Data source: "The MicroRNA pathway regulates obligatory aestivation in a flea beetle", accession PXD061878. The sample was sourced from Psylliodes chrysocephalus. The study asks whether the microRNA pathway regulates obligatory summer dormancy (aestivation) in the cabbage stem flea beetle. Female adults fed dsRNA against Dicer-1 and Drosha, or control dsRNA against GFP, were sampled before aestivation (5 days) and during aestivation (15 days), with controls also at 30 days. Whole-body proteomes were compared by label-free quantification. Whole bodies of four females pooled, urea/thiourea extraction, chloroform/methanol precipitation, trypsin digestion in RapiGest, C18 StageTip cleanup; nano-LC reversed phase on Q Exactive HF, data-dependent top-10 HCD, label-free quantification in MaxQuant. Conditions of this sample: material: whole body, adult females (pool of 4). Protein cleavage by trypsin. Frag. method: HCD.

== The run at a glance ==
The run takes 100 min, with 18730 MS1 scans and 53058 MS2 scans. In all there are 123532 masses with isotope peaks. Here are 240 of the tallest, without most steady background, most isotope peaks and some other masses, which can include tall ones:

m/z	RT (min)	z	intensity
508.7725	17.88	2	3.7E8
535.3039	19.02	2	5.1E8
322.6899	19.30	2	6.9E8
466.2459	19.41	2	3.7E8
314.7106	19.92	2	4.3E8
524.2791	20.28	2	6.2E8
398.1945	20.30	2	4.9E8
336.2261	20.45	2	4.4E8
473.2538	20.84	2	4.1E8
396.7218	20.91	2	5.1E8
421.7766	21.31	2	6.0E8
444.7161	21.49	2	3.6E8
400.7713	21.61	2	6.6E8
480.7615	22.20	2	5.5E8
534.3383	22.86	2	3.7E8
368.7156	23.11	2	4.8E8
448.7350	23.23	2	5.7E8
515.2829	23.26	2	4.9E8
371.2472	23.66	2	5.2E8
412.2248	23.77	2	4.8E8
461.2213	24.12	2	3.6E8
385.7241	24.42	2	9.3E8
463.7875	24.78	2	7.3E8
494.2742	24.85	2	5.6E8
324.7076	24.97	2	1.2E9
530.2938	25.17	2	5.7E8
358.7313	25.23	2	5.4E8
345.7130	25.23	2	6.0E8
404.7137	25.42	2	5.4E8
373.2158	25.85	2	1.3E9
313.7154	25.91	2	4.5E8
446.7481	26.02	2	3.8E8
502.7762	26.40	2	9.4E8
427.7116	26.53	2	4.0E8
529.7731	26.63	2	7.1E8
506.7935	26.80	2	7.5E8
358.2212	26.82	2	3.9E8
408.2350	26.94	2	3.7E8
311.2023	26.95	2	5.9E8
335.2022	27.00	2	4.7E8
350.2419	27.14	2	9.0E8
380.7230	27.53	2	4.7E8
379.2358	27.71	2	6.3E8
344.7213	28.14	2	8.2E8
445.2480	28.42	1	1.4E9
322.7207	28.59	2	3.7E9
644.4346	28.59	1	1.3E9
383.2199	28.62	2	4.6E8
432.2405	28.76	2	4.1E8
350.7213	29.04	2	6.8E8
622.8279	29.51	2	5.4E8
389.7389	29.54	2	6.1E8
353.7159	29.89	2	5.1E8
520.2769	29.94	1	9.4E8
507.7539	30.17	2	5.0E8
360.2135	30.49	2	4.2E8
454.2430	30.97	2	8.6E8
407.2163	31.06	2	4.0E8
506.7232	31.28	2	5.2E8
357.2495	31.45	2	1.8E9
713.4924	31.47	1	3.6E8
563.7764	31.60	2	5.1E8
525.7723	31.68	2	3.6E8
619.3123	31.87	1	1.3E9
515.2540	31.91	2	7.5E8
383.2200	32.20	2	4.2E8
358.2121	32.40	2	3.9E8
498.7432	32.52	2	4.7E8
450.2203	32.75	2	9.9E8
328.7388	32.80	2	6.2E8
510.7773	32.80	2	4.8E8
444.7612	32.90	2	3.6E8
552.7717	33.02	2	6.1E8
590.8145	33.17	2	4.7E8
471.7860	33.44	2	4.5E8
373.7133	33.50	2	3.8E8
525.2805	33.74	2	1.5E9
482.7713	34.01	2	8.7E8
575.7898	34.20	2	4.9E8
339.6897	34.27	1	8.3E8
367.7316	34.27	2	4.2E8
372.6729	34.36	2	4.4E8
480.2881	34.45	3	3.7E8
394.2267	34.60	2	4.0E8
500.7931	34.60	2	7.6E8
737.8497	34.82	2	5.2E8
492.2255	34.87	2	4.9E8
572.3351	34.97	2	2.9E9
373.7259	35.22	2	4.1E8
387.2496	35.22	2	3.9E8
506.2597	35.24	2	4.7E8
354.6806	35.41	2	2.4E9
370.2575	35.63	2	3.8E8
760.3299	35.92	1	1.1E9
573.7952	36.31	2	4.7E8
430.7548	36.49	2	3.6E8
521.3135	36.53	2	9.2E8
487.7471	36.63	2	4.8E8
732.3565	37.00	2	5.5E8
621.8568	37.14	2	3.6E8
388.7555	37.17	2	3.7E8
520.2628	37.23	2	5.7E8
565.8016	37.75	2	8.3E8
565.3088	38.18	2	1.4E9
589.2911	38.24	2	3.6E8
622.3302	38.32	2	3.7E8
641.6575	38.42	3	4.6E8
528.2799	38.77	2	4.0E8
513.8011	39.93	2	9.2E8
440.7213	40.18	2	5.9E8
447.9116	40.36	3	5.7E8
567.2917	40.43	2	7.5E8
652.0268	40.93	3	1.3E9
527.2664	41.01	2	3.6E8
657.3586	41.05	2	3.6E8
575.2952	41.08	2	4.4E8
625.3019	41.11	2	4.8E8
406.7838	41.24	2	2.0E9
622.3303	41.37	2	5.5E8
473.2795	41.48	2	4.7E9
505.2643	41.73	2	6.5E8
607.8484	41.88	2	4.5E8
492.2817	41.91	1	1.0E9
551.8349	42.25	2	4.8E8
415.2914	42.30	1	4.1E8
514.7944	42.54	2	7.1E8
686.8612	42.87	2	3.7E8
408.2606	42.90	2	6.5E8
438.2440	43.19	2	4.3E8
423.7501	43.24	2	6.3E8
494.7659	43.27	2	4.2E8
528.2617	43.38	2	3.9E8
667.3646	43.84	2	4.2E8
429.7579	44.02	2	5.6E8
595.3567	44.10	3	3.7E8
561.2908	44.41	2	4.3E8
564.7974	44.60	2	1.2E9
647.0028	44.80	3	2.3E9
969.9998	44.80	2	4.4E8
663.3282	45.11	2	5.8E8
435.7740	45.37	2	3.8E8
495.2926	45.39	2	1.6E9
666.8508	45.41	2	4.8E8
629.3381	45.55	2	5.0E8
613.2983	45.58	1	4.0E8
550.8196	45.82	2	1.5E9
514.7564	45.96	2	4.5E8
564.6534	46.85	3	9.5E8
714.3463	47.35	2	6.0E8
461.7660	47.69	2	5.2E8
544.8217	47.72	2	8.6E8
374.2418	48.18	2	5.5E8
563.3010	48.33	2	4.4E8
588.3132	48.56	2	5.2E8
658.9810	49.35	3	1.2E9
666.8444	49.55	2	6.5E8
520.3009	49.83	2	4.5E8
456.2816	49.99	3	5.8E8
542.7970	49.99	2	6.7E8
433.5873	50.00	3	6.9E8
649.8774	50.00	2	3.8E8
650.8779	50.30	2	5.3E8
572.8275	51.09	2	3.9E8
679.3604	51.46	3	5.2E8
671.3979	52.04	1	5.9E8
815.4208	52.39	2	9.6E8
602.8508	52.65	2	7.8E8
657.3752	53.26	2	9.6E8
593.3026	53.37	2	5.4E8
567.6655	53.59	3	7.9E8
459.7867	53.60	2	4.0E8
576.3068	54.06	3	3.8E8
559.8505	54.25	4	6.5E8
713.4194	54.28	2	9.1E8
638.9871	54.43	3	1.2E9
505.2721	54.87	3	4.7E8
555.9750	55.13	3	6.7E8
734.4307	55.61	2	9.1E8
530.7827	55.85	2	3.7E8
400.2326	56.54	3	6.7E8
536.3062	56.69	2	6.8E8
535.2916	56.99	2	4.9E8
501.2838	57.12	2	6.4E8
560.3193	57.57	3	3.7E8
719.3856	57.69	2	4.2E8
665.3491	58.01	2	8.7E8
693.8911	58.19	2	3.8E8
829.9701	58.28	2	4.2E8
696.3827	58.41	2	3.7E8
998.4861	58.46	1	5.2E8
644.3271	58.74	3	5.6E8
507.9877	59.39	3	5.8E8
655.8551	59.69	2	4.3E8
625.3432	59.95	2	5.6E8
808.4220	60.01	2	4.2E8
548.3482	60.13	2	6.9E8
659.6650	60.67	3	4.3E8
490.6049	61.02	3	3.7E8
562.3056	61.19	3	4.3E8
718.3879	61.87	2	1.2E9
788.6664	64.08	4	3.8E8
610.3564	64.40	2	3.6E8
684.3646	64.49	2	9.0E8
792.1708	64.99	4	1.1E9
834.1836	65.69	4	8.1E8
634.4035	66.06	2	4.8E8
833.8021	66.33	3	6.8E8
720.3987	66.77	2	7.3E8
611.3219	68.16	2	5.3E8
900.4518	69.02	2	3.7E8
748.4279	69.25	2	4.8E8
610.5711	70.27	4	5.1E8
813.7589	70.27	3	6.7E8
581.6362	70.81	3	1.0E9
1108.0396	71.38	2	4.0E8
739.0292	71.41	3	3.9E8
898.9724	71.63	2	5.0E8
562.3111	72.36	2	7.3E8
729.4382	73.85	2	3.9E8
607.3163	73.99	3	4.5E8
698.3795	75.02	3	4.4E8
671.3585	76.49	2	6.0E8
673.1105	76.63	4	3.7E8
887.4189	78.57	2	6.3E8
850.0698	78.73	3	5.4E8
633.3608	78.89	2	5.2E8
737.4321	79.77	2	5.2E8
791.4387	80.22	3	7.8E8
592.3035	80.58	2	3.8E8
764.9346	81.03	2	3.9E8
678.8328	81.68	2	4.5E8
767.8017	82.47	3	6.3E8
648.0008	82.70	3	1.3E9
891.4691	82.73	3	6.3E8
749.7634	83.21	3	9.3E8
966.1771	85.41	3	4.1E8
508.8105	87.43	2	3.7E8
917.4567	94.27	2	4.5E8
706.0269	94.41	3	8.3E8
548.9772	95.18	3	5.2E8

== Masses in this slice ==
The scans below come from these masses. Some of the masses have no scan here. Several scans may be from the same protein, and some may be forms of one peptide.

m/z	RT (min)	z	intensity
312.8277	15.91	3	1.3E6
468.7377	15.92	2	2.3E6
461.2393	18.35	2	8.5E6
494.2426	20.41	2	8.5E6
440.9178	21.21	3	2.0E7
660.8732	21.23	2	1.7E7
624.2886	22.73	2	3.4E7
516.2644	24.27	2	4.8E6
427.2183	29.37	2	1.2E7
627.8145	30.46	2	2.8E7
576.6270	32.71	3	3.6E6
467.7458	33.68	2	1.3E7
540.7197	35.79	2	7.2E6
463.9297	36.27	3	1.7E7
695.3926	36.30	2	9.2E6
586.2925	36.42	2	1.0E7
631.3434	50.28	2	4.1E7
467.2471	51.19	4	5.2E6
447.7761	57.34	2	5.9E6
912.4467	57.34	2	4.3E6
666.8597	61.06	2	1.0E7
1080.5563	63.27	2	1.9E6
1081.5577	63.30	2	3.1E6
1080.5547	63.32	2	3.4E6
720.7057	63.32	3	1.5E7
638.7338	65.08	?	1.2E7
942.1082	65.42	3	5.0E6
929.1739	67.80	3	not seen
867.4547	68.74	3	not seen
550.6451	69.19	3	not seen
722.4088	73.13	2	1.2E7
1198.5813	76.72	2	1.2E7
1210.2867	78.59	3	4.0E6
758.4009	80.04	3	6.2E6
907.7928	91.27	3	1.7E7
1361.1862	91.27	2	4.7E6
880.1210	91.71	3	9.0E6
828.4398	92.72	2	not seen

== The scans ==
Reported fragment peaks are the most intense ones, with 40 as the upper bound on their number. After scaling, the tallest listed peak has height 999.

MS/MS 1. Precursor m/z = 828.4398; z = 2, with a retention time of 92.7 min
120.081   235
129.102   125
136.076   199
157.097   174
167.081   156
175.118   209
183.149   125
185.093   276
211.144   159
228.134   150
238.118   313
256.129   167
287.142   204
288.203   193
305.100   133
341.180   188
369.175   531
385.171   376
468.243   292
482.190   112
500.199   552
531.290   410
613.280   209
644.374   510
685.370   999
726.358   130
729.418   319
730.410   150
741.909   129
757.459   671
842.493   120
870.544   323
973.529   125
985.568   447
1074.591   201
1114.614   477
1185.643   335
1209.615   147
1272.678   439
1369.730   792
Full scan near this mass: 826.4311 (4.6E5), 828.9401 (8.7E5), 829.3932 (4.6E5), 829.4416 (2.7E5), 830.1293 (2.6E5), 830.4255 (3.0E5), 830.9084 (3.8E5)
Match: [Acetyl]-MLPSAEDIIINELR - 99%
Source protein: tRNA (32-2'-O)-methyltransferase regulator THADA (PSYICH_LOCUS10302, A0A9P0GHE4)
What each peak is:
- 157.097: PS-CO internal
- 167.081: PS-H2O internal
- 175.118: y1
- 183.149: LP-CO internal
- 185.093: PS internal
- 211.144: LP internal
- 228.134: IN internal
- 238.118: PSA-H2O internal
- 256.129: PSA internal
- 287.142: b2
- 288.203: y2
- 385.171: PSAE internal
- 500.199: PSAED internal
- 531.290: y4
- 613.280: PSAEDI internal
- 644.374: y5
- 685.370: y12²⁺
- 741.909: y13²⁺
- 757.459: y6
- 870.544: y7
- 985.568: y8
- 1114.614: y9
- 1185.643: y10
- 1272.678: y11
- 1369.730: y12

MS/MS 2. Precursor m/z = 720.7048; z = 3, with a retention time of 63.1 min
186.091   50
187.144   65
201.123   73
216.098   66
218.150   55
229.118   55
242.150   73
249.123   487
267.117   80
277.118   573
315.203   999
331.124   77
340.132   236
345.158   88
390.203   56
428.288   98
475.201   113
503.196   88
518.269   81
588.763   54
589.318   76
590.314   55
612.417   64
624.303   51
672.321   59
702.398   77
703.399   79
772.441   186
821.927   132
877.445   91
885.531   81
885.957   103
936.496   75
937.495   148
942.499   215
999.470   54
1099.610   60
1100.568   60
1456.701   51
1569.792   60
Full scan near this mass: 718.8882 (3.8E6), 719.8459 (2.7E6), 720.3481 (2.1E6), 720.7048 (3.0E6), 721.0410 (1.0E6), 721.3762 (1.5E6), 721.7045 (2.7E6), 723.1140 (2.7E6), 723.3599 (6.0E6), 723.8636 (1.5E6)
Match: FELQDDQGKDVIC[Carbamidomethyl]ALIPAK - 99%
Source protein: MD-2-related lipid-recognition domain-containing protein (PSYICH_LOCUS3732, A0A9P0G5H9)
What each peak is:
- 201.123: y2-NH3
- 218.150: y2
- 242.150: LQ internal
- 249.123: a2
- 277.118: b2
- 315.203: y3
- 345.158: IC[Carbamidomethyl]A internal
- 390.203: b3
- 428.288: y4
- 588.763: b10²⁺
- 772.441: y7
- 821.927: y15²⁺
- 877.445: y16-NH3²⁺
- 885.531: y8
- 885.957: y16²⁺
- 942.499: y17²⁺
- 1099.610: y10

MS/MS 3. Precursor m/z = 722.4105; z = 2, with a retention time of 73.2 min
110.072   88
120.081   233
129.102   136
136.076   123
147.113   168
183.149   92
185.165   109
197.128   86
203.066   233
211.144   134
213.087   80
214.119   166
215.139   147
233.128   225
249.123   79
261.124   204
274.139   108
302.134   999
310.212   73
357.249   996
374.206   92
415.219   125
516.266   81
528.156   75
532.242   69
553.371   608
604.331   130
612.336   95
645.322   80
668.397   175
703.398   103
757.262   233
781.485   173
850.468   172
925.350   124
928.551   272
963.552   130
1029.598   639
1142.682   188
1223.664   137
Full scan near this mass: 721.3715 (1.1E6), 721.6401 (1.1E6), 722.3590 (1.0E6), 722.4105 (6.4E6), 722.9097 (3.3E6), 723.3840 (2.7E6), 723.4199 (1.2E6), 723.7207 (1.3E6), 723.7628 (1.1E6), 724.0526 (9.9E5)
Match: SDVITFIDPVPLK - 99%
Source protein: Transferrin-like domain-containing protein (PSYICH_LOCUS2989, A0A9P0G9J0)
What each peak is:
- 120.081: imm(F)
- 129.102: y1-H2O
- 147.113: y1
- 183.149: PL-CO internal
- 197.128: PV internal
- 203.066: b2
- 211.144: PL internal
- 213.087: DP internal
- 215.139: IT internal
- 249.123: TF internal
- 274.139: a3
- 302.134: b3
- 310.212: VPL internal
- 357.249: y3
- 415.219: b4
- 516.266: b5
- 553.371: y5
- 645.322: b6-H2O
- 668.397: y6
- 781.485: y7
- 928.551: y8
- 1029.598: y9
- 1142.682: y10

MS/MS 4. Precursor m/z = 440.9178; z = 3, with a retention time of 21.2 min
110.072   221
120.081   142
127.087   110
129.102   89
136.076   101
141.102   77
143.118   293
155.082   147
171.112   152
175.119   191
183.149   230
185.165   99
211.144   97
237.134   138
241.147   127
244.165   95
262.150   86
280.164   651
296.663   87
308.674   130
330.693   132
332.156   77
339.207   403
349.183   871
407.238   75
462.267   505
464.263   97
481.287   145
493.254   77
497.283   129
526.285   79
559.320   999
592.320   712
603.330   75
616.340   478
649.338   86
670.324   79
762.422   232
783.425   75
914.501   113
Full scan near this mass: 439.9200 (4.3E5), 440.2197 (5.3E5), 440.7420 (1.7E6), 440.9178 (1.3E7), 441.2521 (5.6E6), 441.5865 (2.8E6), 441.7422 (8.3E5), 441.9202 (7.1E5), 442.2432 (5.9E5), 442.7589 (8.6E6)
Match: AVVHGQIGPISSR - 99%
Source protein: MD-2-related lipid-recognition domain-containing protein (PSYICH_LOCUS3732, A0A9P0G5H9)
What each peak is:
- 110.072: imm(H)
- 127.087: GP-CO internal
- 143.118: a2
- 155.082: GP internal
- 171.112: b2
- 175.119: y1
- 183.149: PI-CO internal
- 211.144: PI internal
- 237.134: VH internal
- 262.150: y2
- 280.164: y5²⁺
- 296.663: b6²⁺
- 308.674: y6²⁺
- 332.156: y3-NH3
- 349.183: y3
- 407.238: b4
- 462.267: y4
- 464.263: b5
- 526.285: y10²⁺
- 559.320: y5
- 592.320: b6
- 616.340: y6
- 762.422: b8
- 914.501: y9

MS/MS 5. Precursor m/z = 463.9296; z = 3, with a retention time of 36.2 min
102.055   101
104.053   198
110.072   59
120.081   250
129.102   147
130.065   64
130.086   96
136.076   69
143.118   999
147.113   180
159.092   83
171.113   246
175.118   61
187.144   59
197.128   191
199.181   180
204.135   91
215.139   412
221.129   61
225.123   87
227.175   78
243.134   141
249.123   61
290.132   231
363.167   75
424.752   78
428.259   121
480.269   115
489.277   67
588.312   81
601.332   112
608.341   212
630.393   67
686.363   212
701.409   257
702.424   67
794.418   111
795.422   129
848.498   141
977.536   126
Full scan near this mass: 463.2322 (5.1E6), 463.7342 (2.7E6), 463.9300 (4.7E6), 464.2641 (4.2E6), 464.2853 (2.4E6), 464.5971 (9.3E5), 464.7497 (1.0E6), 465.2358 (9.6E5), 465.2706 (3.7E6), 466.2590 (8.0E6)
Match: GIEIEFAQNLKK - 90%
Source protein: Transferrin-like domain-containing protein (PSYICH_LOCUS2989, A0A9P0G9J0)
What each peak is:
- 102.055: imm(E)
- 120.081: imm(F)
- 129.102: y1-H2O
- 130.086: y1-NH3
- 143.118: a2
- 147.113: y1
- 171.113: b2
- 215.139: IE-CO internal
- 225.123: IE-H2O internal
- 243.134: IE internal
- 424.752: y7²⁺
- 480.269: y8-H2O²⁺
- 489.277: y8²⁺
- 601.332: y10-H2O²⁺
- 630.393: y5
- 848.498: y7
- 977.536: y8

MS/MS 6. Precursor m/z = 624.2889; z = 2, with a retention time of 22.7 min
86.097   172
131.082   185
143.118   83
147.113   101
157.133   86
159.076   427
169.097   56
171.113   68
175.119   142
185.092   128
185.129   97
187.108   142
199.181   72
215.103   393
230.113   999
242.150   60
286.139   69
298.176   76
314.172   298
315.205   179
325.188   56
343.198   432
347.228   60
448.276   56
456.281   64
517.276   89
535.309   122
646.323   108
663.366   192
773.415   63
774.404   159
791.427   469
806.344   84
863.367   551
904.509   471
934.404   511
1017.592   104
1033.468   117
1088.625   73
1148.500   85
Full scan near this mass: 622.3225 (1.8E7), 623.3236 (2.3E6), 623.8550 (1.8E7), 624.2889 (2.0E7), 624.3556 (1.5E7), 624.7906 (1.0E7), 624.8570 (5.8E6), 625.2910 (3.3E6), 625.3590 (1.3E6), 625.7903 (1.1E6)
Match: VDVAGC[Carbamidomethyl]ENLDR - 99%
Source protein: MD-2-related lipid-recognition domain-containing protein (PSYICH_LOCUS3732, A0A9P0G5H9)
What each peak is:
- 86.097: imm(L/I)
- 175.119: y1
- 187.108: a2
- 215.103: b2
- 286.139: DVA internal
- 314.172: b3
- 517.276: y4
- 806.344: y6
- 863.367: y7
- 934.404: y8
- 1033.468: y9
- 1148.500: y10
Probably co-isolated: SAALIQQSTTVK (2+, m/z 623.85): y1 147.113, b2 159.076, b3 230.113, b4 343.198, y3 347.228, y4 448.276, b5 456.281, y5 535.309, y6 663.366, y7 791.427, y8 904.509, y9 1017.592, y10 1088.625

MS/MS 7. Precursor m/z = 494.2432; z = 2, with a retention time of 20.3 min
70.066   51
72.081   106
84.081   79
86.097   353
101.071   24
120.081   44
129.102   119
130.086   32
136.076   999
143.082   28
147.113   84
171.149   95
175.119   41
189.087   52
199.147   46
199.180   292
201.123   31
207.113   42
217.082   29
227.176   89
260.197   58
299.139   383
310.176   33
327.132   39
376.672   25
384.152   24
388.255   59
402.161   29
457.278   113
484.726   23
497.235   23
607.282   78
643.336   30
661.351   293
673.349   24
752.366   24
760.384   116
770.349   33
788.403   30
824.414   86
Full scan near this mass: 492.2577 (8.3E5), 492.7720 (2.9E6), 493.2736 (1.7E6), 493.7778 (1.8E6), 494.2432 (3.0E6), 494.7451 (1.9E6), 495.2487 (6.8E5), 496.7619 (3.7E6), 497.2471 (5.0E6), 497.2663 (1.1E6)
Match: YYGTDGALK - 99%
Source protein: Transferrin-like domain-containing protein (PSYICH_LOCUS2989, A0A9P0G9J0)
What each peak is:
- 84.081: imm(K-NH3)
- 86.097: imm(L/I)
- 129.102: y1-H2O
- 130.086: y1-NH3
- 136.076: imm(Y)
- 147.113: y1
- 189.087: TD-CO internal
- 217.082: TD internal
- 260.197: y2
- 299.139: a2
- 327.132: b2
- 384.152: b3
- 388.255: y4
- 643.336: y7-H2O
- 661.351: y7
- 824.414: y8

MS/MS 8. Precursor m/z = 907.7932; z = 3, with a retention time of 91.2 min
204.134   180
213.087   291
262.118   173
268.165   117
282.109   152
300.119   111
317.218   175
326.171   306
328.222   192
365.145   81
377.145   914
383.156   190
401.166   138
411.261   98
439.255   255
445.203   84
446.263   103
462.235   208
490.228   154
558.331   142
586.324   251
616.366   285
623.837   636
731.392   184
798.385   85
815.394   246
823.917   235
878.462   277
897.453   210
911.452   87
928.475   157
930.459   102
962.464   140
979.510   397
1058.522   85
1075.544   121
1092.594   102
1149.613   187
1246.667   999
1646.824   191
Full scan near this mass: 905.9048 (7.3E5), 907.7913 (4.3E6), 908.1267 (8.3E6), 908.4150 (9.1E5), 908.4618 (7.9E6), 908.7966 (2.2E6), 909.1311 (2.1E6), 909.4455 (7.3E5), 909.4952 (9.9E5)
Match: FNDIPDLLFPDSTPGLTFDGLELGK - 99%
Source protein: Transferrin-like domain-containing protein (PSYICH_LOCUS2989, A0A9P0G9J0)
What each peak is:
- 204.134: y2
- 213.087: PD internal
- 262.118: b2
- 268.165: PGL internal
- 282.109: PDS-H2O internal
- 300.119: PDS internal
- 317.218: y3
- 326.171: DIP internal
- 377.145: b3
- 401.166: PDST internal
- 439.255: IPDL internal
- 446.263: y4
- 462.235: a4
- 490.228: b4
- 586.324: PDLLF internal
- 616.366: y6
- 623.837: y12²⁺
- 731.392: y7
- 815.394: b7
- 823.917: y16²⁺
- 878.462: y8
- 897.453: y17²⁺
- 911.452: b8-NH3
- 928.475: b8
- 979.510: y9
- 1058.522: b9-NH3
- 1075.544: b9
- 1092.594: y10
- 1149.613: y11
- 1246.667: y12
- 1646.824: y16

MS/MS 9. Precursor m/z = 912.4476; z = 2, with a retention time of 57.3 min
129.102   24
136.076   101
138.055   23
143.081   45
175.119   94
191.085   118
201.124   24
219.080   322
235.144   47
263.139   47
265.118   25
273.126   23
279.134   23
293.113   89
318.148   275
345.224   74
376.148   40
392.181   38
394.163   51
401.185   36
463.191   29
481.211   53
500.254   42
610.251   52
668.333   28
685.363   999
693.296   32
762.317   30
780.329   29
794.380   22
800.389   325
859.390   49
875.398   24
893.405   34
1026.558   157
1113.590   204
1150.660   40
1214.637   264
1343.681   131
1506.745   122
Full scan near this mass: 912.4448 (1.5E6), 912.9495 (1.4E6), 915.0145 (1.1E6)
Match: SMVYETSLLDPNEGIR - 99%
Source protein: Citrate synthase (PSYICH_LOCUS10780, A0A9P0GIQ3)
What each peak is:
- 136.076: imm(Y)
- 175.119: y1
- 191.085: a2
- 201.124: SL internal
- 219.080: b2
- 235.144: VY-CO internal
- 263.139: VY internal
- 265.118: YE-CO internal
- 293.113: YE internal
- 318.148: b3
- 345.224: y3
- 376.148: YET-H2O internal
- 392.181: VYE internal
- 394.163: YET internal
- 481.211: b4
- 610.251: b5
- 668.333: y6-NH3
- 685.363: y6
- 693.296: b6-H2O
- 780.329: b7-H2O
- 800.389: y7
- 893.405: b8-H2O
- 1026.558: y9
- 1113.590: y10
- 1214.637: y11
- 1343.681: y12
- 1506.745: y13

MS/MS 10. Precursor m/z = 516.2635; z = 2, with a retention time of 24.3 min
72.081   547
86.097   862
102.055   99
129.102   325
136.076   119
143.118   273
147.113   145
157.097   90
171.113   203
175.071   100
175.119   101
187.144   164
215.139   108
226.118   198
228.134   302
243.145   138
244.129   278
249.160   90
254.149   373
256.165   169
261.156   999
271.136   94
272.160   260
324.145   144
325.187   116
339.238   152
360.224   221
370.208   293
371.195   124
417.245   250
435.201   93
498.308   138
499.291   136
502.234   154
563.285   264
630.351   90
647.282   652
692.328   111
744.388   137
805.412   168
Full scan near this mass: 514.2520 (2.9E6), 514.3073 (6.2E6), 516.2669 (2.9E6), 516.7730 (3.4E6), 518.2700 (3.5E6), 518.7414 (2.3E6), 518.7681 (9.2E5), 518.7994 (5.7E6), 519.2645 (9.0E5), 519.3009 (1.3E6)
Match: GLTIPDC[Carbamidomethyl]QK - 98%
Source protein: Citrate synthase (PSYICH_LOCUS10780, A0A9P0GIQ3)
What each peak is:
- 86.097: imm(L/I)
- 129.102: y1-H2O
- 143.118: a2
- 147.113: y1
- 171.113: b2
- 254.149: b3-H2O
- 272.160: b3
- 324.145: y5²⁺
- 435.201: y3
- 647.282: y5
Probably co-isolated: AGVLEPTMSK (2+, m/z 516.77): b3 228.134, y5 563.285, y6 692.328, y7 805.412

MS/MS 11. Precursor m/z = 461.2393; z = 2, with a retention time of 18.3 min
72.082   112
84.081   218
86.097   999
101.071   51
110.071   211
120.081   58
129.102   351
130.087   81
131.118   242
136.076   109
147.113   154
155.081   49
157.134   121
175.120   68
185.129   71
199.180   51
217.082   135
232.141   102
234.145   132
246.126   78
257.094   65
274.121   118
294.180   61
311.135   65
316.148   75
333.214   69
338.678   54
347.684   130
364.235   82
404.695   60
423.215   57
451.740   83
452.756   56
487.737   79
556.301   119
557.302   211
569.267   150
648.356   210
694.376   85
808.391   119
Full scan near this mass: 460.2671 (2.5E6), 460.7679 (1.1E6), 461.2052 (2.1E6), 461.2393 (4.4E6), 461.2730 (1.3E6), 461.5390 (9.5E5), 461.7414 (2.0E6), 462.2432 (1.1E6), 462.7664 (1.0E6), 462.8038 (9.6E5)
Match: LC[Carbamidomethyl]TDVVSK - 99%
Source protein: Transferrin-like domain-containing protein (PSYICH_LOCUS2989, A0A9P0G9J0)
What each peak is:
- 72.082: imm(V)
- 84.081: imm(K-NH3)
- 86.097: imm(L/I)
- 129.102: y1-H2O
- 130.087: y1-NH3
- 147.113: y1
- 234.145: y2
- 246.126: a2
- 274.121: b2
- 316.148: TDV internal
- 333.214: y3
- 404.695: y7²⁺
- 648.356: y6
- 808.391: y7

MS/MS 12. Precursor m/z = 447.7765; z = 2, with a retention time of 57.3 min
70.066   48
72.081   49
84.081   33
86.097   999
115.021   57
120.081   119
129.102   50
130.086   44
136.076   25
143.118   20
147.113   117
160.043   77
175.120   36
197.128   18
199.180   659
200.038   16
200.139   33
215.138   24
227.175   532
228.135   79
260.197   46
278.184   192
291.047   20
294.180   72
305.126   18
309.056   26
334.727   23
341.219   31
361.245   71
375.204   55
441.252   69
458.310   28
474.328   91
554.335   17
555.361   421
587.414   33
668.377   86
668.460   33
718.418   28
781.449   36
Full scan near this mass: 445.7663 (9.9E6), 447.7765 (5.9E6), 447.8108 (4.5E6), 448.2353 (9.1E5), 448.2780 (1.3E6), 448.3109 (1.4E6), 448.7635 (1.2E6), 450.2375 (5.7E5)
Match: LINIFFK - 99%
Source protein: Glutathione-dependent dehydroascorbate reductase (PSYICH_LOCUS5051, A0A9P0GC05)
What each peak is:
- 84.081: imm(K-NH3)
- 86.097: imm(L/I)
- 120.081: imm(F)
- 129.102: y1-H2O
- 130.086: y1-NH3
- 147.113: y1
- 199.180: a2
- 200.139: IN-CO internal
- 227.175: b2
- 228.135: IN internal
- 294.180: y2
- 341.219: b3
- 375.204: NIF internal
- 441.252: y3
- 554.335: y4
- 668.377: y5

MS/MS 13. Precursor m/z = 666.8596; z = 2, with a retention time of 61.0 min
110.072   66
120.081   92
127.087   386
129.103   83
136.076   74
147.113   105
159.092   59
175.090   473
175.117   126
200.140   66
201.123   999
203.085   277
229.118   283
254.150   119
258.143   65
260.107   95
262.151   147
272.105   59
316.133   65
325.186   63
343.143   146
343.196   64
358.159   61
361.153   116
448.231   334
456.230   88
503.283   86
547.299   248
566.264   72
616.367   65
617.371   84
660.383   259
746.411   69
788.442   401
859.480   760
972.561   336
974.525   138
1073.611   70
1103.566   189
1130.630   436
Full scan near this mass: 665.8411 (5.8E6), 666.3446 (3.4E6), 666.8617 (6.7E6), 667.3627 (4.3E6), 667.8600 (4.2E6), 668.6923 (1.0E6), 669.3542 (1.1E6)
Match: AMGTLAQLVWSR - 99%
Source protein: Citrate synthase (PSYICH_LOCUS10780, A0A9P0GIQ3)
What each peak is:
- 159.092: imm(W)
- 175.090: a2
- 175.117: y1
- 203.085: b2
- 260.107: b3
- 262.151: y2
- 343.143: b4-H2O
- 343.196: GTLA internal
- 361.153: b4
- 448.231: y3
- 456.230: b5-H2O
- 547.299: y4
- 660.383: y5
- 788.442: y6
- 859.480: y7
- 972.561: y8
- 1073.611: y9
- 1130.630: y10

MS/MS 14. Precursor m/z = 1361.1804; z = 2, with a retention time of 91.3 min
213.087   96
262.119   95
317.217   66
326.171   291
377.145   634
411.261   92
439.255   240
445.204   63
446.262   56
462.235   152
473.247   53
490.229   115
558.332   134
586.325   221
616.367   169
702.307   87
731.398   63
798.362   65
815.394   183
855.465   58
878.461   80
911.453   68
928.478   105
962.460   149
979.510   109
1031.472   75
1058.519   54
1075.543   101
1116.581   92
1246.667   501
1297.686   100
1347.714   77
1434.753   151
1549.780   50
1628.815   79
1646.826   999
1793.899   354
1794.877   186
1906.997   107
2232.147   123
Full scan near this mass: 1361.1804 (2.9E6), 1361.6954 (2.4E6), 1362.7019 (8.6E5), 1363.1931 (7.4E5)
The same neutral mass as scan 8, in a different charge state and at about the same time. Shared peaks include scan 8's y3, y4, y6, y7, y8, y9, y12 and y16.
Match: FNDIPDLLFPDSTPGLTFDGLELGK - 99%
Source protein: Transferrin-like domain-containing protein (PSYICH_LOCUS2989, A0A9P0G9J0)
What each peak is:
- 213.087: PD internal
- 262.119: b2
- 317.217: y3
- 326.171: DIP internal
- 377.145: b3
- 439.255: IPDL internal
- 446.262: y4
- 462.235: a4
- 490.229: b4
- 586.325: PDLLF internal
- 616.367: y6
- 702.307: b6
- 731.398: y7
- 798.362: b7-NH3
- 815.394: b7
- 878.461: y8
- 911.453: b8-NH3
- 928.478: b8
- 979.510: y9
- 1058.519: b9-NH3
- 1075.543: b9
- 1116.581: y21²⁺
- 1246.667: y12
- 1347.714: y13
- 1434.753: y14
- 1549.780: y15
- 1628.815: y16-H2O
- 1646.826: y16
- 1793.899: y17
- 1906.997: y18
- 2232.147: y21

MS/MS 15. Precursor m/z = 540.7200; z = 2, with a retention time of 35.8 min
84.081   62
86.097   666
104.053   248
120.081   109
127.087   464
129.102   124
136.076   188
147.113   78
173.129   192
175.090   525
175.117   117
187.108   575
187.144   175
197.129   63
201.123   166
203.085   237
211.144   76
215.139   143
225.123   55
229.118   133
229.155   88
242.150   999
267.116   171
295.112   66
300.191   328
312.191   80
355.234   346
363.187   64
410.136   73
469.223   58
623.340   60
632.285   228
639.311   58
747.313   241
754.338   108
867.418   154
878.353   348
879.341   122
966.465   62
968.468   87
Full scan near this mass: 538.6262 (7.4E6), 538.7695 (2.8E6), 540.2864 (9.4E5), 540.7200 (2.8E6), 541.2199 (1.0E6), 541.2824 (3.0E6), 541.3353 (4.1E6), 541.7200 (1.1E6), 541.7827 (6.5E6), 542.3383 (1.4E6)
Match: AMMDYMYR - 99%
Source protein: BTB domain-containing protein (PSYICH_LOCUS7263, A0A9P0CPE1)
What each peak is:
- 104.053: imm(M)
- 136.076: imm(Y)
- 175.090: a2
- 175.117: y1
- 203.085: b2
- 410.136: MDY internal
- 469.223: y3
- 632.285: y4
- 747.313: y5
- 878.353: y6
Probably co-isolated: ITLDESTFR (2+, m/z 541.28): b2 215.139, y5 639.311, y6 754.338, y7 867.418, y8 968.468

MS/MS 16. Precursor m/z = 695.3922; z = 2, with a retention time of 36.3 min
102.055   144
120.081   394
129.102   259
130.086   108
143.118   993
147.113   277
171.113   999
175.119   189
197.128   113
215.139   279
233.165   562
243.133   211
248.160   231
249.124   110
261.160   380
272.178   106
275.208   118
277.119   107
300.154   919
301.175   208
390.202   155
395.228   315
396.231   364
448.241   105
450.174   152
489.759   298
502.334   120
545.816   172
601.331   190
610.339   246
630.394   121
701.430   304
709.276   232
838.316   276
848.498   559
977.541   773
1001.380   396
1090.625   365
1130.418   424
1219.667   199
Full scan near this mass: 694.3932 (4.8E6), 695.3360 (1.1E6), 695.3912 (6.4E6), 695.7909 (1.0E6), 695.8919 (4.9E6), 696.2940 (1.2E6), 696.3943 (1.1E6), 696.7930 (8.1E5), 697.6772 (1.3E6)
The same neutral mass as scan 5, at another charge and at about the same time. Recurring here: that scan's b2, y1, y5, y7 and y8.
Match: GIEIEFAQNLKK - 99%
Source protein: Transferrin-like domain-containing protein (PSYICH_LOCUS2989, A0A9P0G9J0)
What each peak is:
- 102.055: imm(E)
- 120.081: imm(F)
- 129.102: y1-H2O
- 130.086: y1-NH3
- 143.118: a2
- 147.113: y1
- 171.113: b2
- 215.139: IE-CO internal
- 243.133: IE internal
- 249.124: EF-CO internal
- 275.208: y2
- 277.119: EF internal
- 300.154: b3
- 390.202: IEF internal
- 395.228: b4-H2O
- 502.334: y4
- 545.816: y9²⁺
- 601.331: y10-H2O²⁺
- 610.339: y10²⁺
- 630.394: y5
- 701.430: y6
- 848.498: y7
- 977.541: y8
- 1090.625: y9
- 1219.667: y10

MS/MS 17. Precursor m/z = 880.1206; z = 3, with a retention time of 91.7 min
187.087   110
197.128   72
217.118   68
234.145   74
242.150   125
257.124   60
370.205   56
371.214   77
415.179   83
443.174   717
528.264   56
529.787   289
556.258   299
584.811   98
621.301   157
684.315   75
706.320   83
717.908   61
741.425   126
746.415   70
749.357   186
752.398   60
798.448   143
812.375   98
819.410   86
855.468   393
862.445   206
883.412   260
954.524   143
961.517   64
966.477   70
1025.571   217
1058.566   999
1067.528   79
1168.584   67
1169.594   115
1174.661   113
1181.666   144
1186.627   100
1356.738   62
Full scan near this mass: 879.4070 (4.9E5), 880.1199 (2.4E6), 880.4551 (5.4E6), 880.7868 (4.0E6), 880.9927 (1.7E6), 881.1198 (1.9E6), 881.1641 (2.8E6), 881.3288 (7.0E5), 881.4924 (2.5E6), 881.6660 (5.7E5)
Match: C[Pyro-carbamidomethyl]LWLQQAALNTGLQPVIQC[Carbamidomethyl]VQSK - 70%
Source protein: Transferrin-like domain-containing protein (PSYICH_LOCUS2989, A0A9P0G9J0), if the peptide is right
What each peak is:
- 197.128: PV internal
- 217.118: y2-NH3
- 234.145: y2
- 242.150: LQ internal
- 257.124: QQ internal
- 370.205: LQQ internal
- 415.179: a3
- 443.174: b3
- 528.264: a4
- 529.787: y9²⁺
- 556.258: b4
- 584.811: y10-H2O²⁺
- 621.301: y5
- 684.315: b5
- 749.357: y6
- 812.375: b6
- 862.445: y7
- 883.412: b7
- 961.517: y8
- 1058.566: y9
- 1067.528: b9
- 1169.594: y10-NH3
- 1186.627: y10
- 1356.738: y12

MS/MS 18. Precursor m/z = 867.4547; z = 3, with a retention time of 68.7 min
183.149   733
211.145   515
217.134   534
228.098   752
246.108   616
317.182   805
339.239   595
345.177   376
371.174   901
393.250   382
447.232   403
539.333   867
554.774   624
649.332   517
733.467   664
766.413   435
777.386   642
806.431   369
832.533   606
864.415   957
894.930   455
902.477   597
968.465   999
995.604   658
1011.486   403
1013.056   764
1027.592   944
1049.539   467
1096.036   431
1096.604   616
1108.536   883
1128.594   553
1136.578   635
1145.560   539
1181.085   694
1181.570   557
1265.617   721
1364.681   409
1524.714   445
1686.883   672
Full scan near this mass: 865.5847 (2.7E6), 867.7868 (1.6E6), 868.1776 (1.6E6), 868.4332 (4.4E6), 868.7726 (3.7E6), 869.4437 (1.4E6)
Match: TSGVAC[Carbamidomethyl]PIKPNESYTYVLNIFVK - 90%
Source protein: MD-2-related lipid-recognition domain-containing protein (PSYICH_LOCUS3732, A0A9P0G5H9)
What each peak is:
- 228.098: b3-H2O
- 246.108: b3
- 317.182: a4
- 339.239: PIK internal
- 345.177: b4
- 371.174: C[Carbamidomethyl]PI internal
- 393.250: y3
- 554.774: b11-NH3²⁺
- 733.467: y6
- 832.533: y7
- 995.604: y8
- 1013.056: y17²⁺
- 1096.036: b20-NH3²⁺
- 1108.536: b11-NH3
- 1128.594: y19²⁺
- 1686.883: y14

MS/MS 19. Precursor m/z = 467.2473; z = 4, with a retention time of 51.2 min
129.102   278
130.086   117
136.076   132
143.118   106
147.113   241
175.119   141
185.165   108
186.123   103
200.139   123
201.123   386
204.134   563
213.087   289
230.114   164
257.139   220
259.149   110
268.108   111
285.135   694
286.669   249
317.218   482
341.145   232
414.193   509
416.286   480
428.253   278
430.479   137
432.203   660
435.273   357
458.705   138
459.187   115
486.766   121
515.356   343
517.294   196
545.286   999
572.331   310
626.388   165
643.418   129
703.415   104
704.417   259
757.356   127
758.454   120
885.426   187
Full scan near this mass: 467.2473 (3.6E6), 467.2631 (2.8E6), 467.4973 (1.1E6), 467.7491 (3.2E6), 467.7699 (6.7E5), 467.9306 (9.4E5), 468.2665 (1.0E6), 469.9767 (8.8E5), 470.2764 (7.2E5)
Match: unidentified

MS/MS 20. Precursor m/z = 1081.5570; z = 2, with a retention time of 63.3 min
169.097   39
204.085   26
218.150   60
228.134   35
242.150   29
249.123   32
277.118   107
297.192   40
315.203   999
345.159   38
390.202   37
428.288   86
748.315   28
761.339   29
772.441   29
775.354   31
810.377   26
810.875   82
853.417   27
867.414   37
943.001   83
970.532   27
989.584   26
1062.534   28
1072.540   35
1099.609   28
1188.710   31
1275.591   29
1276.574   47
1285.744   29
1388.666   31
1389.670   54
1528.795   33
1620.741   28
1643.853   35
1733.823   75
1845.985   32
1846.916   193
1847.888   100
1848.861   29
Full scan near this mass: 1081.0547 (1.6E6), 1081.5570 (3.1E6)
Match: FELQDDQ[Deamidated]GKDVIC[Carbamidomethyl]ALIPAK via the M+1 peak - 90%
Source protein: MD-2-related lipid-recognition domain-containing protein (PSYICH_LOCUS3732, A0A9P0G5H9)
What each peak is:
- 169.097: PA internal
- 218.150: y2
- 242.150: LQ internal
- 249.123: a2
- 277.118: b2
- 297.192: y3-H2O
- 315.203: y3
- 345.159: IC[Carbamidomethyl]A internal
- 390.202: b3
- 428.288: y4
- 748.315: b6
- 772.441: y7
- 775.354: b13²⁺
- 810.875: b14²⁺
- 867.414: b15²⁺
- 943.001: y17²⁺
- 1072.540: parent-NH3²⁺
- 1099.609: y10
- 1276.574: b11
- 1389.670: b12
- 1528.795: y14
- 1620.741: b14
- 1643.853: y15
- 1733.823: b15
- 1846.916: b16

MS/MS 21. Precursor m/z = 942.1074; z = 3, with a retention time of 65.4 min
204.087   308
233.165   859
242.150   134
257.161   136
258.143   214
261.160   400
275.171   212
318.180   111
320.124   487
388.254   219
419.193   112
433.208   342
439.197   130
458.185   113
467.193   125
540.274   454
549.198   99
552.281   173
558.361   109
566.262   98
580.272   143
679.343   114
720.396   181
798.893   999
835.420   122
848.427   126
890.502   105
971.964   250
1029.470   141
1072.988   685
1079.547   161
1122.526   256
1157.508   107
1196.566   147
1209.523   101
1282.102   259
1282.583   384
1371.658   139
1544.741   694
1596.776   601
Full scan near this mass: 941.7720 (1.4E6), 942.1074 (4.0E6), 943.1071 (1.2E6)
Match: LFGDFVSDSC[Carbamidomethyl]VPGAHDNDFNAGLIQK via the M+1 peak - 99%
Source protein: Transferrin-like domain-containing protein (PSYICH_LOCUS2989, A0A9P0G9J0)
What each peak is:
- 233.165: a2
- 242.150: IQ internal
- 257.161: y2-H2O
- 258.143: y2-NH3
- 261.160: b2
- 275.171: y2
- 318.180: b3
- 320.124: FGD internal
- 388.254: y3
- 419.193: GDFV internal
- 433.208: b4
- 467.193: FGDF internal
- 552.281: a5
- 558.361: y5
- 580.272: b5
- 679.343: b6
- 798.893: y15²⁺
- 848.427: y16²⁺
- 890.502: y8
- 971.964: y18²⁺
- 1029.470: y19²⁺
- 1072.988: y20²⁺
- 1122.526: y21²⁺
- 1209.523: b11-H2O
- 1371.658: y12
- 1596.776: y15

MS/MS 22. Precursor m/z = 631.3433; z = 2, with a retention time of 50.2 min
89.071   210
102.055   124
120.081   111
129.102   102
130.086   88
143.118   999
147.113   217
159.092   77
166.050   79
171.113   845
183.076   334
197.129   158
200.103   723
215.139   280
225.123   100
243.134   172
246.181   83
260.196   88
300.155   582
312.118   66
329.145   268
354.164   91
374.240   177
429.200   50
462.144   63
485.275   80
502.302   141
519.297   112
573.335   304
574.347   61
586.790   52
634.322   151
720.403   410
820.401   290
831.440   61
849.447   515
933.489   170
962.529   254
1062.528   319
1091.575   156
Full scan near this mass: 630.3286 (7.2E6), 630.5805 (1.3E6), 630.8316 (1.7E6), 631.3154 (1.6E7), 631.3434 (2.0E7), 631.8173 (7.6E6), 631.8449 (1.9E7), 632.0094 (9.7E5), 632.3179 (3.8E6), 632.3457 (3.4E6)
Compared with scan 5, the neutral mass is about 128.09 Da lighter. Shared peaks include scan 5's b2 and y1. Shifted by that mass: scan 5's y5 to 502.302 (y4 here), y7 to 720.403 (y6 here), y8 to 849.447 (y7 here).
Match: GIEIEFAQNLK - 99%
Source protein: Transferrin-like domain-containing protein (PSYICH_LOCUS2989, A0A9P0G9J0)
What each peak is:
- 102.055: imm(E)
- 120.081: imm(F)
- 129.102: y1-H2O
- 130.086: y1-NH3
- 143.118: a2
- 147.113: y1
- 171.113: b2
- 215.139: IE-CO internal
- 225.123: IE-H2O internal
- 243.134: IE internal
- 260.196: y2
- 300.155: b3
- 374.240: y3
- 485.275: y4-NH3
- 502.302: y4
- 573.335: y5
- 720.403: y6
- 831.440: y7-H2O
- 849.447: y7
- 962.529: y8
- 1091.575: y9
Probably co-isolated: AQELWDC[Carbamidomethyl]IVK (2+, m/z 631.31): b2 200.103, y2 246.181, b3 329.145, y4 519.297, y5 634.322, y6 820.401, y7 933.489, y8 1062.528

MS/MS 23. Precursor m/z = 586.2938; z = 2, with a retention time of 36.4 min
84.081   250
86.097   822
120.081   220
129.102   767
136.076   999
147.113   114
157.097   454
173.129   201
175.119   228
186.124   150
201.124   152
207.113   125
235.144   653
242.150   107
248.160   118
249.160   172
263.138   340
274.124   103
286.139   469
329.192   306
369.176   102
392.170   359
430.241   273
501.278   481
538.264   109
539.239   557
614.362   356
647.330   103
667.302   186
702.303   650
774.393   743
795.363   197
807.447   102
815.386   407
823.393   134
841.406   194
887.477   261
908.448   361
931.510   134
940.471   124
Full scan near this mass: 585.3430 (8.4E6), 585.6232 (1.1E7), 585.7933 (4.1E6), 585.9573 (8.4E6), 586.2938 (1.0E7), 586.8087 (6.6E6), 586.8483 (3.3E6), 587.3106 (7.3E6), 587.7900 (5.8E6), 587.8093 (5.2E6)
Match: YVLQEFESR via the M+1 peak - 90%
Source protein: Transferrin-like domain-containing protein (PSYICH_LOCUS2989, A0A9P0G9J0)
What each peak is:
- 86.097: imm(L/I)
- 120.081: imm(F)
- 136.076: imm(Y)
- 175.119: y1
- 235.144: a2
- 263.138: b2
- 538.264: y4
- 667.302: y5
- 795.363: y6
- 908.448: y7

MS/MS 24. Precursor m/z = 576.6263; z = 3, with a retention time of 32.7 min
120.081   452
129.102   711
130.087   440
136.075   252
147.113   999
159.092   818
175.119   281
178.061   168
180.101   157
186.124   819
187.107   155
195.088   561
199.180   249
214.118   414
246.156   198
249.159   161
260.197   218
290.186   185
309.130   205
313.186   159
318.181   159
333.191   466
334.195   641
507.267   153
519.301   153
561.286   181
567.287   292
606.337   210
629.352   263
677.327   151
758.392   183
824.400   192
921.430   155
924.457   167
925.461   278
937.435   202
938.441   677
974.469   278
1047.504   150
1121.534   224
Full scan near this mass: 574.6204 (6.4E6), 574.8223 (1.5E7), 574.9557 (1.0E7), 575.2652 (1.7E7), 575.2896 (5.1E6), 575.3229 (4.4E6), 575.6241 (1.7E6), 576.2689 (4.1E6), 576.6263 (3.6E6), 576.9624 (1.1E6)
Match: GHNVVVFSEEGHFLR via the M+1 peak - 99%
Source protein: Brain tumor protein (PSYICH_LOCUS6701, A0A9P0GA20)
What each peak is:
- 120.081: imm(F)
- 175.119: y1
- 195.088: b2
- 309.130: b3
- 313.186: NVV internal
- 507.267: b5
- 606.337: b6
- 629.352: y5
- 758.392: y6
- 974.469: y8
- 1121.534: y9

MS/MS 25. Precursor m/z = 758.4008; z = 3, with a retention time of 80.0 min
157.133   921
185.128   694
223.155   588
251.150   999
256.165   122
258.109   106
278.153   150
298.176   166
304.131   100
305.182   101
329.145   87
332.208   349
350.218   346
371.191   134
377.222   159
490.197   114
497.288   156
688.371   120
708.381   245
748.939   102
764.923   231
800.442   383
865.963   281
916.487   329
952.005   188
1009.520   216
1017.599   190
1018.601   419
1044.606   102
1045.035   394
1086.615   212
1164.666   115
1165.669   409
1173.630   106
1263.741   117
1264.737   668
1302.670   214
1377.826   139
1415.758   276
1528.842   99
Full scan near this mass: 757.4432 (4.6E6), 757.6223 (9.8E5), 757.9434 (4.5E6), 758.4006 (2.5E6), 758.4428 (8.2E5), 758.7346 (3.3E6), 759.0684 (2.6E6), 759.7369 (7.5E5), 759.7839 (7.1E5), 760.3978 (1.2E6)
Match: ALADATMAIIEESIRPVDVMK - 99%
Source protein: Acylglycerol kinase, mitochondrial (PSYICH_LOCUS854, A0A9P0G3J8)
What each peak is:
- 157.133: a2
- 185.128: b2
- 256.165: b3
- 258.109: ADA internal
- 278.153: y2
- 304.131: ATM internal
- 371.191: b4
- 377.222: y3
- 688.371: y6
- 708.381: y12²⁺
- 764.923: y13²⁺
- 800.442: y14²⁺
- 865.963: y15²⁺
- 916.487: y16²⁺
- 952.005: y17²⁺
- 1009.520: y18²⁺
- 1045.035: y19²⁺
- 1173.630: y10
- 1302.670: y11
- 1415.758: y12
- 1528.842: y13
Probably co-isolated: HLVFPLLEFLSAK (2+, m/z 757.44): b2 251.150, y3 305.182, b3 350.218, b4 497.288, y9 1017.599, y10 1164.666, y11 1263.741

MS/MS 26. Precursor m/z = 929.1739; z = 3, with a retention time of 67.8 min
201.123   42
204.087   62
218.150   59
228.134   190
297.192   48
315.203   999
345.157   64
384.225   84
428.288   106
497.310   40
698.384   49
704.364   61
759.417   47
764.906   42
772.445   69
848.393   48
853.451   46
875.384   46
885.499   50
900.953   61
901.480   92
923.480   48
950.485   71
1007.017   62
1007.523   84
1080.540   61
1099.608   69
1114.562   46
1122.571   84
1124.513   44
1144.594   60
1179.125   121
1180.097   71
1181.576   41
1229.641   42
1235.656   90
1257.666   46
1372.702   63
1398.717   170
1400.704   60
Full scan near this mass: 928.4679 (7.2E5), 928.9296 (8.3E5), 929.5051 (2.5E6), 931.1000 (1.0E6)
Match: LNVGIKFELQDDQGKDVIC[Carbamidomethyl]ALIPAK via the M+1 peak - 99%
Source protein: MD-2-related lipid-recognition domain-containing protein (PSYICH_LOCUS3732, A0A9P0G5H9)
What each peak is:
- 201.123: y2-NH3
- 218.150: y2
- 228.134: b2
- 297.192: y3-H2O
- 315.203: y3
- 345.157: IC[Carbamidomethyl]A internal
- 384.225: b4
- 428.288: y4
- 497.310: b5
- 698.384: y13-NH3²⁺
- 772.445: y7
- 900.953: b16²⁺
- 950.485: b17²⁺
- 1007.017: b18²⁺
- 1007.523: b18²⁺ 13C
- 1080.540: y19²⁺
- 1099.608: y10
- 1122.571: b20²⁺
- 1144.594: y20²⁺
- 1179.125: b21²⁺
- 1229.641: y22²⁺
- 1235.656: b22²⁺
- 1257.666: b11
- 1372.702: b12

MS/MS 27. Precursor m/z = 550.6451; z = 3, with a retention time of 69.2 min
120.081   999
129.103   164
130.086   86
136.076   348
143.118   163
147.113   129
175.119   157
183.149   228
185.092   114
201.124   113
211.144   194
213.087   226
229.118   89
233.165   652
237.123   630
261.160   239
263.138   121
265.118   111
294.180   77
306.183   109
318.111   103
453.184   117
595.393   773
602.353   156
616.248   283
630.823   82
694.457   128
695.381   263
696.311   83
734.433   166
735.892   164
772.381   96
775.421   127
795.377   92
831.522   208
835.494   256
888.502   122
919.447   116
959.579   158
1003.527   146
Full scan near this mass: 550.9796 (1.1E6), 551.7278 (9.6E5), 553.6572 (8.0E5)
Match: FLADMIQHVPLPLR - 99%
Source protein: ATP-dependent RNA helicase SUV3 homolog, mitochondrial (PSYICH_LOCUS12623, A0A9P0D252)
What each peak is:
- 120.081: imm(F)
- 175.119: y1
- 183.149: PL-CO internal
- 211.144: PL internal
- 233.165: a2
- 261.160: b2
- 318.111: ADM internal
- 595.393: y5
- 602.353: y10²⁺
- 694.457: y6
- 695.381: y12²⁺
- 831.522: y7
- 959.579: y8

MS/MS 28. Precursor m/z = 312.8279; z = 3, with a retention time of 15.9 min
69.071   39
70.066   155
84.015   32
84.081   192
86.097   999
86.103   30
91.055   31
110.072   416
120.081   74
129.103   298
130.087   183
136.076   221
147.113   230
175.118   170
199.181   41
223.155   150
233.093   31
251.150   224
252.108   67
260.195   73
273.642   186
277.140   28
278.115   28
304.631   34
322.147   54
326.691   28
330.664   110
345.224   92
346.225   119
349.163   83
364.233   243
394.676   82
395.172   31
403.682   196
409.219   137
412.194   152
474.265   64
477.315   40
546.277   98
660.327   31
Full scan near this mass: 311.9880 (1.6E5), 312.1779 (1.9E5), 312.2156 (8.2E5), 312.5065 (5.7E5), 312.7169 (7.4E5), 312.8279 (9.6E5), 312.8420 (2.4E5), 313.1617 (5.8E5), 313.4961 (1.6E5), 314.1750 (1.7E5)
Match: IYNHSFR - 99%
Source protein: Citrate synthase (PSYICH_LOCUS10780, A0A9P0GIQ3)
What each peak is:
- 86.097: imm(L/I)
- 110.072: imm(H)
- 120.081: imm(F)
- 136.076: imm(Y)
- 175.118: y1
- 252.108: NH internal
- 273.642: y4²⁺
- 278.115: YN internal
- 322.147: y5-NH3²⁺
- 330.664: y5²⁺
- 403.682: y6-NH3²⁺
- 409.219: y3
- 412.194: y6²⁺
- 546.277: y4
- 660.327: y5

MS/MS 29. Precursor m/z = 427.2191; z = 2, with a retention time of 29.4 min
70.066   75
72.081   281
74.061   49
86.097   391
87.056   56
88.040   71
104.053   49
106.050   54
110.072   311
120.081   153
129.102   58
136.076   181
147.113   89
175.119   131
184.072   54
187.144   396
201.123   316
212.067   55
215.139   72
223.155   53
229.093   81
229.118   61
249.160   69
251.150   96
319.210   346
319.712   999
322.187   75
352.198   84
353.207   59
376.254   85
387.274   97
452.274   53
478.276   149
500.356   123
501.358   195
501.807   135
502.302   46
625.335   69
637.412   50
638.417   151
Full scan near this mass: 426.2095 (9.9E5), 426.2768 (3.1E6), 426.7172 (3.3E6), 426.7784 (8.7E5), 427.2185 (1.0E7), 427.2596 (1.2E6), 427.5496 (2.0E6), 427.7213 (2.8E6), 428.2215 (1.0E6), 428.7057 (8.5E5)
Match: NNFGVFR - 98%
Source protein: Brain tumor protein (PSYICH_LOCUS6701, A0A9P0GA20)
What each peak is:
- 72.081: imm(V)
- 87.056: a1
- 120.081: imm(F)
- 175.119: y1
- 212.067: b2-NH3
- 229.093: b2
- 322.187: y2
- 478.276: y4

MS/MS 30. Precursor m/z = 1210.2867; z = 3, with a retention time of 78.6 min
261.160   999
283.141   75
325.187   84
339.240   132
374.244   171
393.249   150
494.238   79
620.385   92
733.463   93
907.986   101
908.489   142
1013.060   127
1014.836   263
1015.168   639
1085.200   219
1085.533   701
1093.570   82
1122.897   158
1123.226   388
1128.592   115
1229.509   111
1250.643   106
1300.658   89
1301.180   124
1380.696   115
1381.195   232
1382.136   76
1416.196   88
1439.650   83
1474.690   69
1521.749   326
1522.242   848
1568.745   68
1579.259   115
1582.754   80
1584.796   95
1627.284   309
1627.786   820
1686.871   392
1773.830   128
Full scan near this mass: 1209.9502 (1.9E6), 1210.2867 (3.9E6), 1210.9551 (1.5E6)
Match: FILPNPNAC[Carbamidomethyl]TSGVAC[Carbamidomethyl]PIKPNESYTYVLNIFVK via the M+2 peak - 60%; FILPNPN[Deamidated]AC[Carbamidomethyl]TSGVAC[Carbamidomethyl]PIKPNESYTYVLNIFVK via the M+1 peak - 20%; FILPN[Deamidated]PNAC[Carbamidomethyl]TSGVAC[Carbamidomethyl]PIKPNESYTYVLNIFVK via the M+1 peak - 10%
Source protein: MD-2-related lipid-recognition domain-containing protein (PSYICH_LOCUS3732, A0A9P0G5H9)
What each peak is, assuming the first:
- 261.160: b2
- 283.141: PNA internal
- 325.187: LPN internal
- 339.240: PIK internal
- 374.244: b3
- 393.249: y3
- 494.238: PNPNA internal
- 620.385: y5
- 733.463: y6
- 907.986: y15²⁺
- 908.489: y15²⁺ 13C
- 1013.060: y17²⁺
- 1085.200: y29³⁺
- 1085.533: y29³⁺ 13C
- 1122.897: y30³⁺
- 1123.226: y30³⁺ 13C
- 1128.592: y19²⁺
- 1300.658: y23²⁺
- 1380.696: y24²⁺
- 1381.195: y24²⁺ 13C
- 1416.196: y25²⁺
- 1521.749: y27²⁺
- 1522.242: y27²⁺ 13C
- 1627.284: y29²⁺
- 1627.786: y29²⁺ 13C
- 1686.871: y14

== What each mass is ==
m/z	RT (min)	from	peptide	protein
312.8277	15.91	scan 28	IYNHSFR	Citrate synthase (A0A9P0GIQ3)
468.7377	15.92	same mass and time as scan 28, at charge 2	IYNHSFR	Citrate synthase (A0A9P0GIQ3)
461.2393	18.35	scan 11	LC[Carbamidomethyl]TDVVSK	Transferrin-like domain-containing protein (A0A9P0G9J0)
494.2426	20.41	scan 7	YYGTDGALK	Transferrin-like domain-containing protein (A0A9P0G9J0)
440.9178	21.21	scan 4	AVVHGQIGPISSR	MD-2-related lipid-recognition domain-containing protein (A0A9P0G5H9)
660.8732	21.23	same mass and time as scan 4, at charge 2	AVVHGQIGPISSR	MD-2-related lipid-recognition domain-containing protein (A0A9P0G5H9)
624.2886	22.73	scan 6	VDVAGC[Carbamidomethyl]ENLDR	MD-2-related lipid-recognition domain-containing protein (A0A9P0G5H9)
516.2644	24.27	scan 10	GLTIPDC[Carbamidomethyl]QK	Citrate synthase (A0A9P0GIQ3)
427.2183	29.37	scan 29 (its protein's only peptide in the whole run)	NNFGVFR	Brain tumor protein (A0A9P0GA20) (rests on one peptide)
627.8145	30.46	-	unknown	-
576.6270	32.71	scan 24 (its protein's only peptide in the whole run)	GHNVVVFSEEGHFLR via the M+1 peak	Brain tumor protein (A0A9P0GA20) (rests on one peptide)
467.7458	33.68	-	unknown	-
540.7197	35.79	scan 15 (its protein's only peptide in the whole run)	AMMDYMYR	BTB domain-containing protein (A0A9P0CPE1) (rests on one peptide)
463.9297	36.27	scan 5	GIEIEFAQNLKK	Transferrin-like domain-containing protein (A0A9P0G9J0)
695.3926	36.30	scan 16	GIEIEFAQNLKK	Transferrin-like domain-containing protein (A0A9P0G9J0)
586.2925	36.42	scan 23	YVLQEFESR via the M+1 peak	Transferrin-like domain-containing protein (A0A9P0G9J0)
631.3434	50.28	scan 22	GIEIEFAQNLK	Transferrin-like domain-containing protein (A0A9P0G9J0)
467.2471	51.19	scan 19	unknown	-
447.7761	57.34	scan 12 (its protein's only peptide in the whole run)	LINIFFK	Glutathione-dependent dehydroascorbate reductase (A0A9P0GC05) (rests on one peptide)
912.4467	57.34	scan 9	SMVYETSLLDPNEGIR	Citrate synthase (A0A9P0GIQ3)
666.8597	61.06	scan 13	AMGTLAQLVWSR	Citrate synthase (A0A9P0GIQ3)
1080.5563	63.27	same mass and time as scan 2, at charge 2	FELQDDQGKDVIC[Carbamidomethyl]ALIPAK	MD-2-related lipid-recognition domain-containing protein (A0A9P0G5H9)
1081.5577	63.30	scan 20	FELQDDQ[Deamidated]GKDVIC[Carbamidomethyl]ALIPAK via the M+1 peak	MD-2-related lipid-recognition domain-containing protein (A0A9P0G5H9)
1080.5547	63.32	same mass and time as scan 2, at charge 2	FELQDDQGKDVIC[Carbamidomethyl]ALIPAK	MD-2-related lipid-recognition domain-containing protein (A0A9P0G5H9)
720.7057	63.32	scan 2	FELQDDQGKDVIC[Carbamidomethyl]ALIPAK	MD-2-related lipid-recognition domain-containing protein (A0A9P0G5H9)
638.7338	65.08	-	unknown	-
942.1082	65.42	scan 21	LFGDFVSDSC[Carbamidomethyl]VPGAHDNDFNAGLIQK via the M+1 peak	Transferrin-like domain-containing protein (A0A9P0G9J0)
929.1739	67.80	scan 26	LNVGIKFELQDDQGKDVIC[Carbamidomethyl]ALIPAK via the M+1 peak	MD-2-related lipid-recognition domain-containing protein (A0A9P0G5H9)
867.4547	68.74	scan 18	TSGVAC[Carbamidomethyl]PIKPNESYTYVLNIFVK	MD-2-related lipid-recognition domain-containing protein (A0A9P0G5H9)
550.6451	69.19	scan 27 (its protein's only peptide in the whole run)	FLADMIQHVPLPLR	ATP-dependent RNA helicase SUV3 homolog, mitochondrial (A0A9P0D252) (rests on one peptide)
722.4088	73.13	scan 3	SDVITFIDPVPLK	Transferrin-like domain-containing protein (A0A9P0G9J0)
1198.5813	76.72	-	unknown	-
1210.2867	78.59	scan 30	FILPNPNAC[Carbamidomethyl]TSGVAC[Carbamidomethyl]PIKPNESYTYVLNIFVK via the M+2 peak (uncertain)	MD-2-related lipid-recognition domain-containing protein (A0A9P0G5H9)
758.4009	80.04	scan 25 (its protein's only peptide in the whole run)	ALADATMAIIEESIRPVDVMK	Acylglycerol kinase, mitochondrial (A0A9P0G3J8) (rests on one peptide)
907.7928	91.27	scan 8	FNDIPDLLFPDSTPGLTFDGLELGK	Transferrin-like domain-containing protein (A0A9P0G9J0)
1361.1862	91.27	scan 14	FNDIPDLLFPDSTPGLTFDGLELGK	Transferrin-like domain-containing protein (A0A9P0G9J0)
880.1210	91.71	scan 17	C[Pyro-carbamidomethyl]LWLQQAALNTGLQPVIQC[Carbamidomethyl]VQSK (uncertain)	Transferrin-like domain-containing protein (A0A9P0G9J0), if the peptide is right
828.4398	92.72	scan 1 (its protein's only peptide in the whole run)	[Acetyl]-MLPSAEDIIINELR	tRNA (32-2'-O)-methyltransferase regulator THADA (A0A9P0GHE4) (rests on one peptide)

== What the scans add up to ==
- Scans 2, 4, 6, 18, 20, 26 and 30: 6 peptides of MD-2-related lipid-recognition domain-containing protein (PSYICH_LOCUS3732, A0A9P0G5H9). These scans cover residues 40-50, 76-120 and 126-150 of its 158 residues.
- Scans 3, 5, 7, 8, 11, 14, 16, 21, 22 and 23: 8 peptides of Transferrin-like domain-containing protein (PSYICH_LOCUS2989, A0A9P0G9J0). These scans cover residues 24-31, 133-141, 325-337, 498-523, 550-558, 634-645 and 653-677 of its 718 residues. Scan 17 may belong here too.
- Scans 9, 10, 13 and 28: 4 peptides of Citrate synthase (PSYICH_LOCUS10780, A0A9P0GIQ3). These scans cover residues 65-80, 83-91, 204-210 and 418-429 of its 457 residues.
- Scans 24 and 29: 2 peptides of Brain tumor protein (PSYICH_LOCUS6701, A0A9P0GA20). These scans cover residues 387-393 and 737-751 of its 838 residues.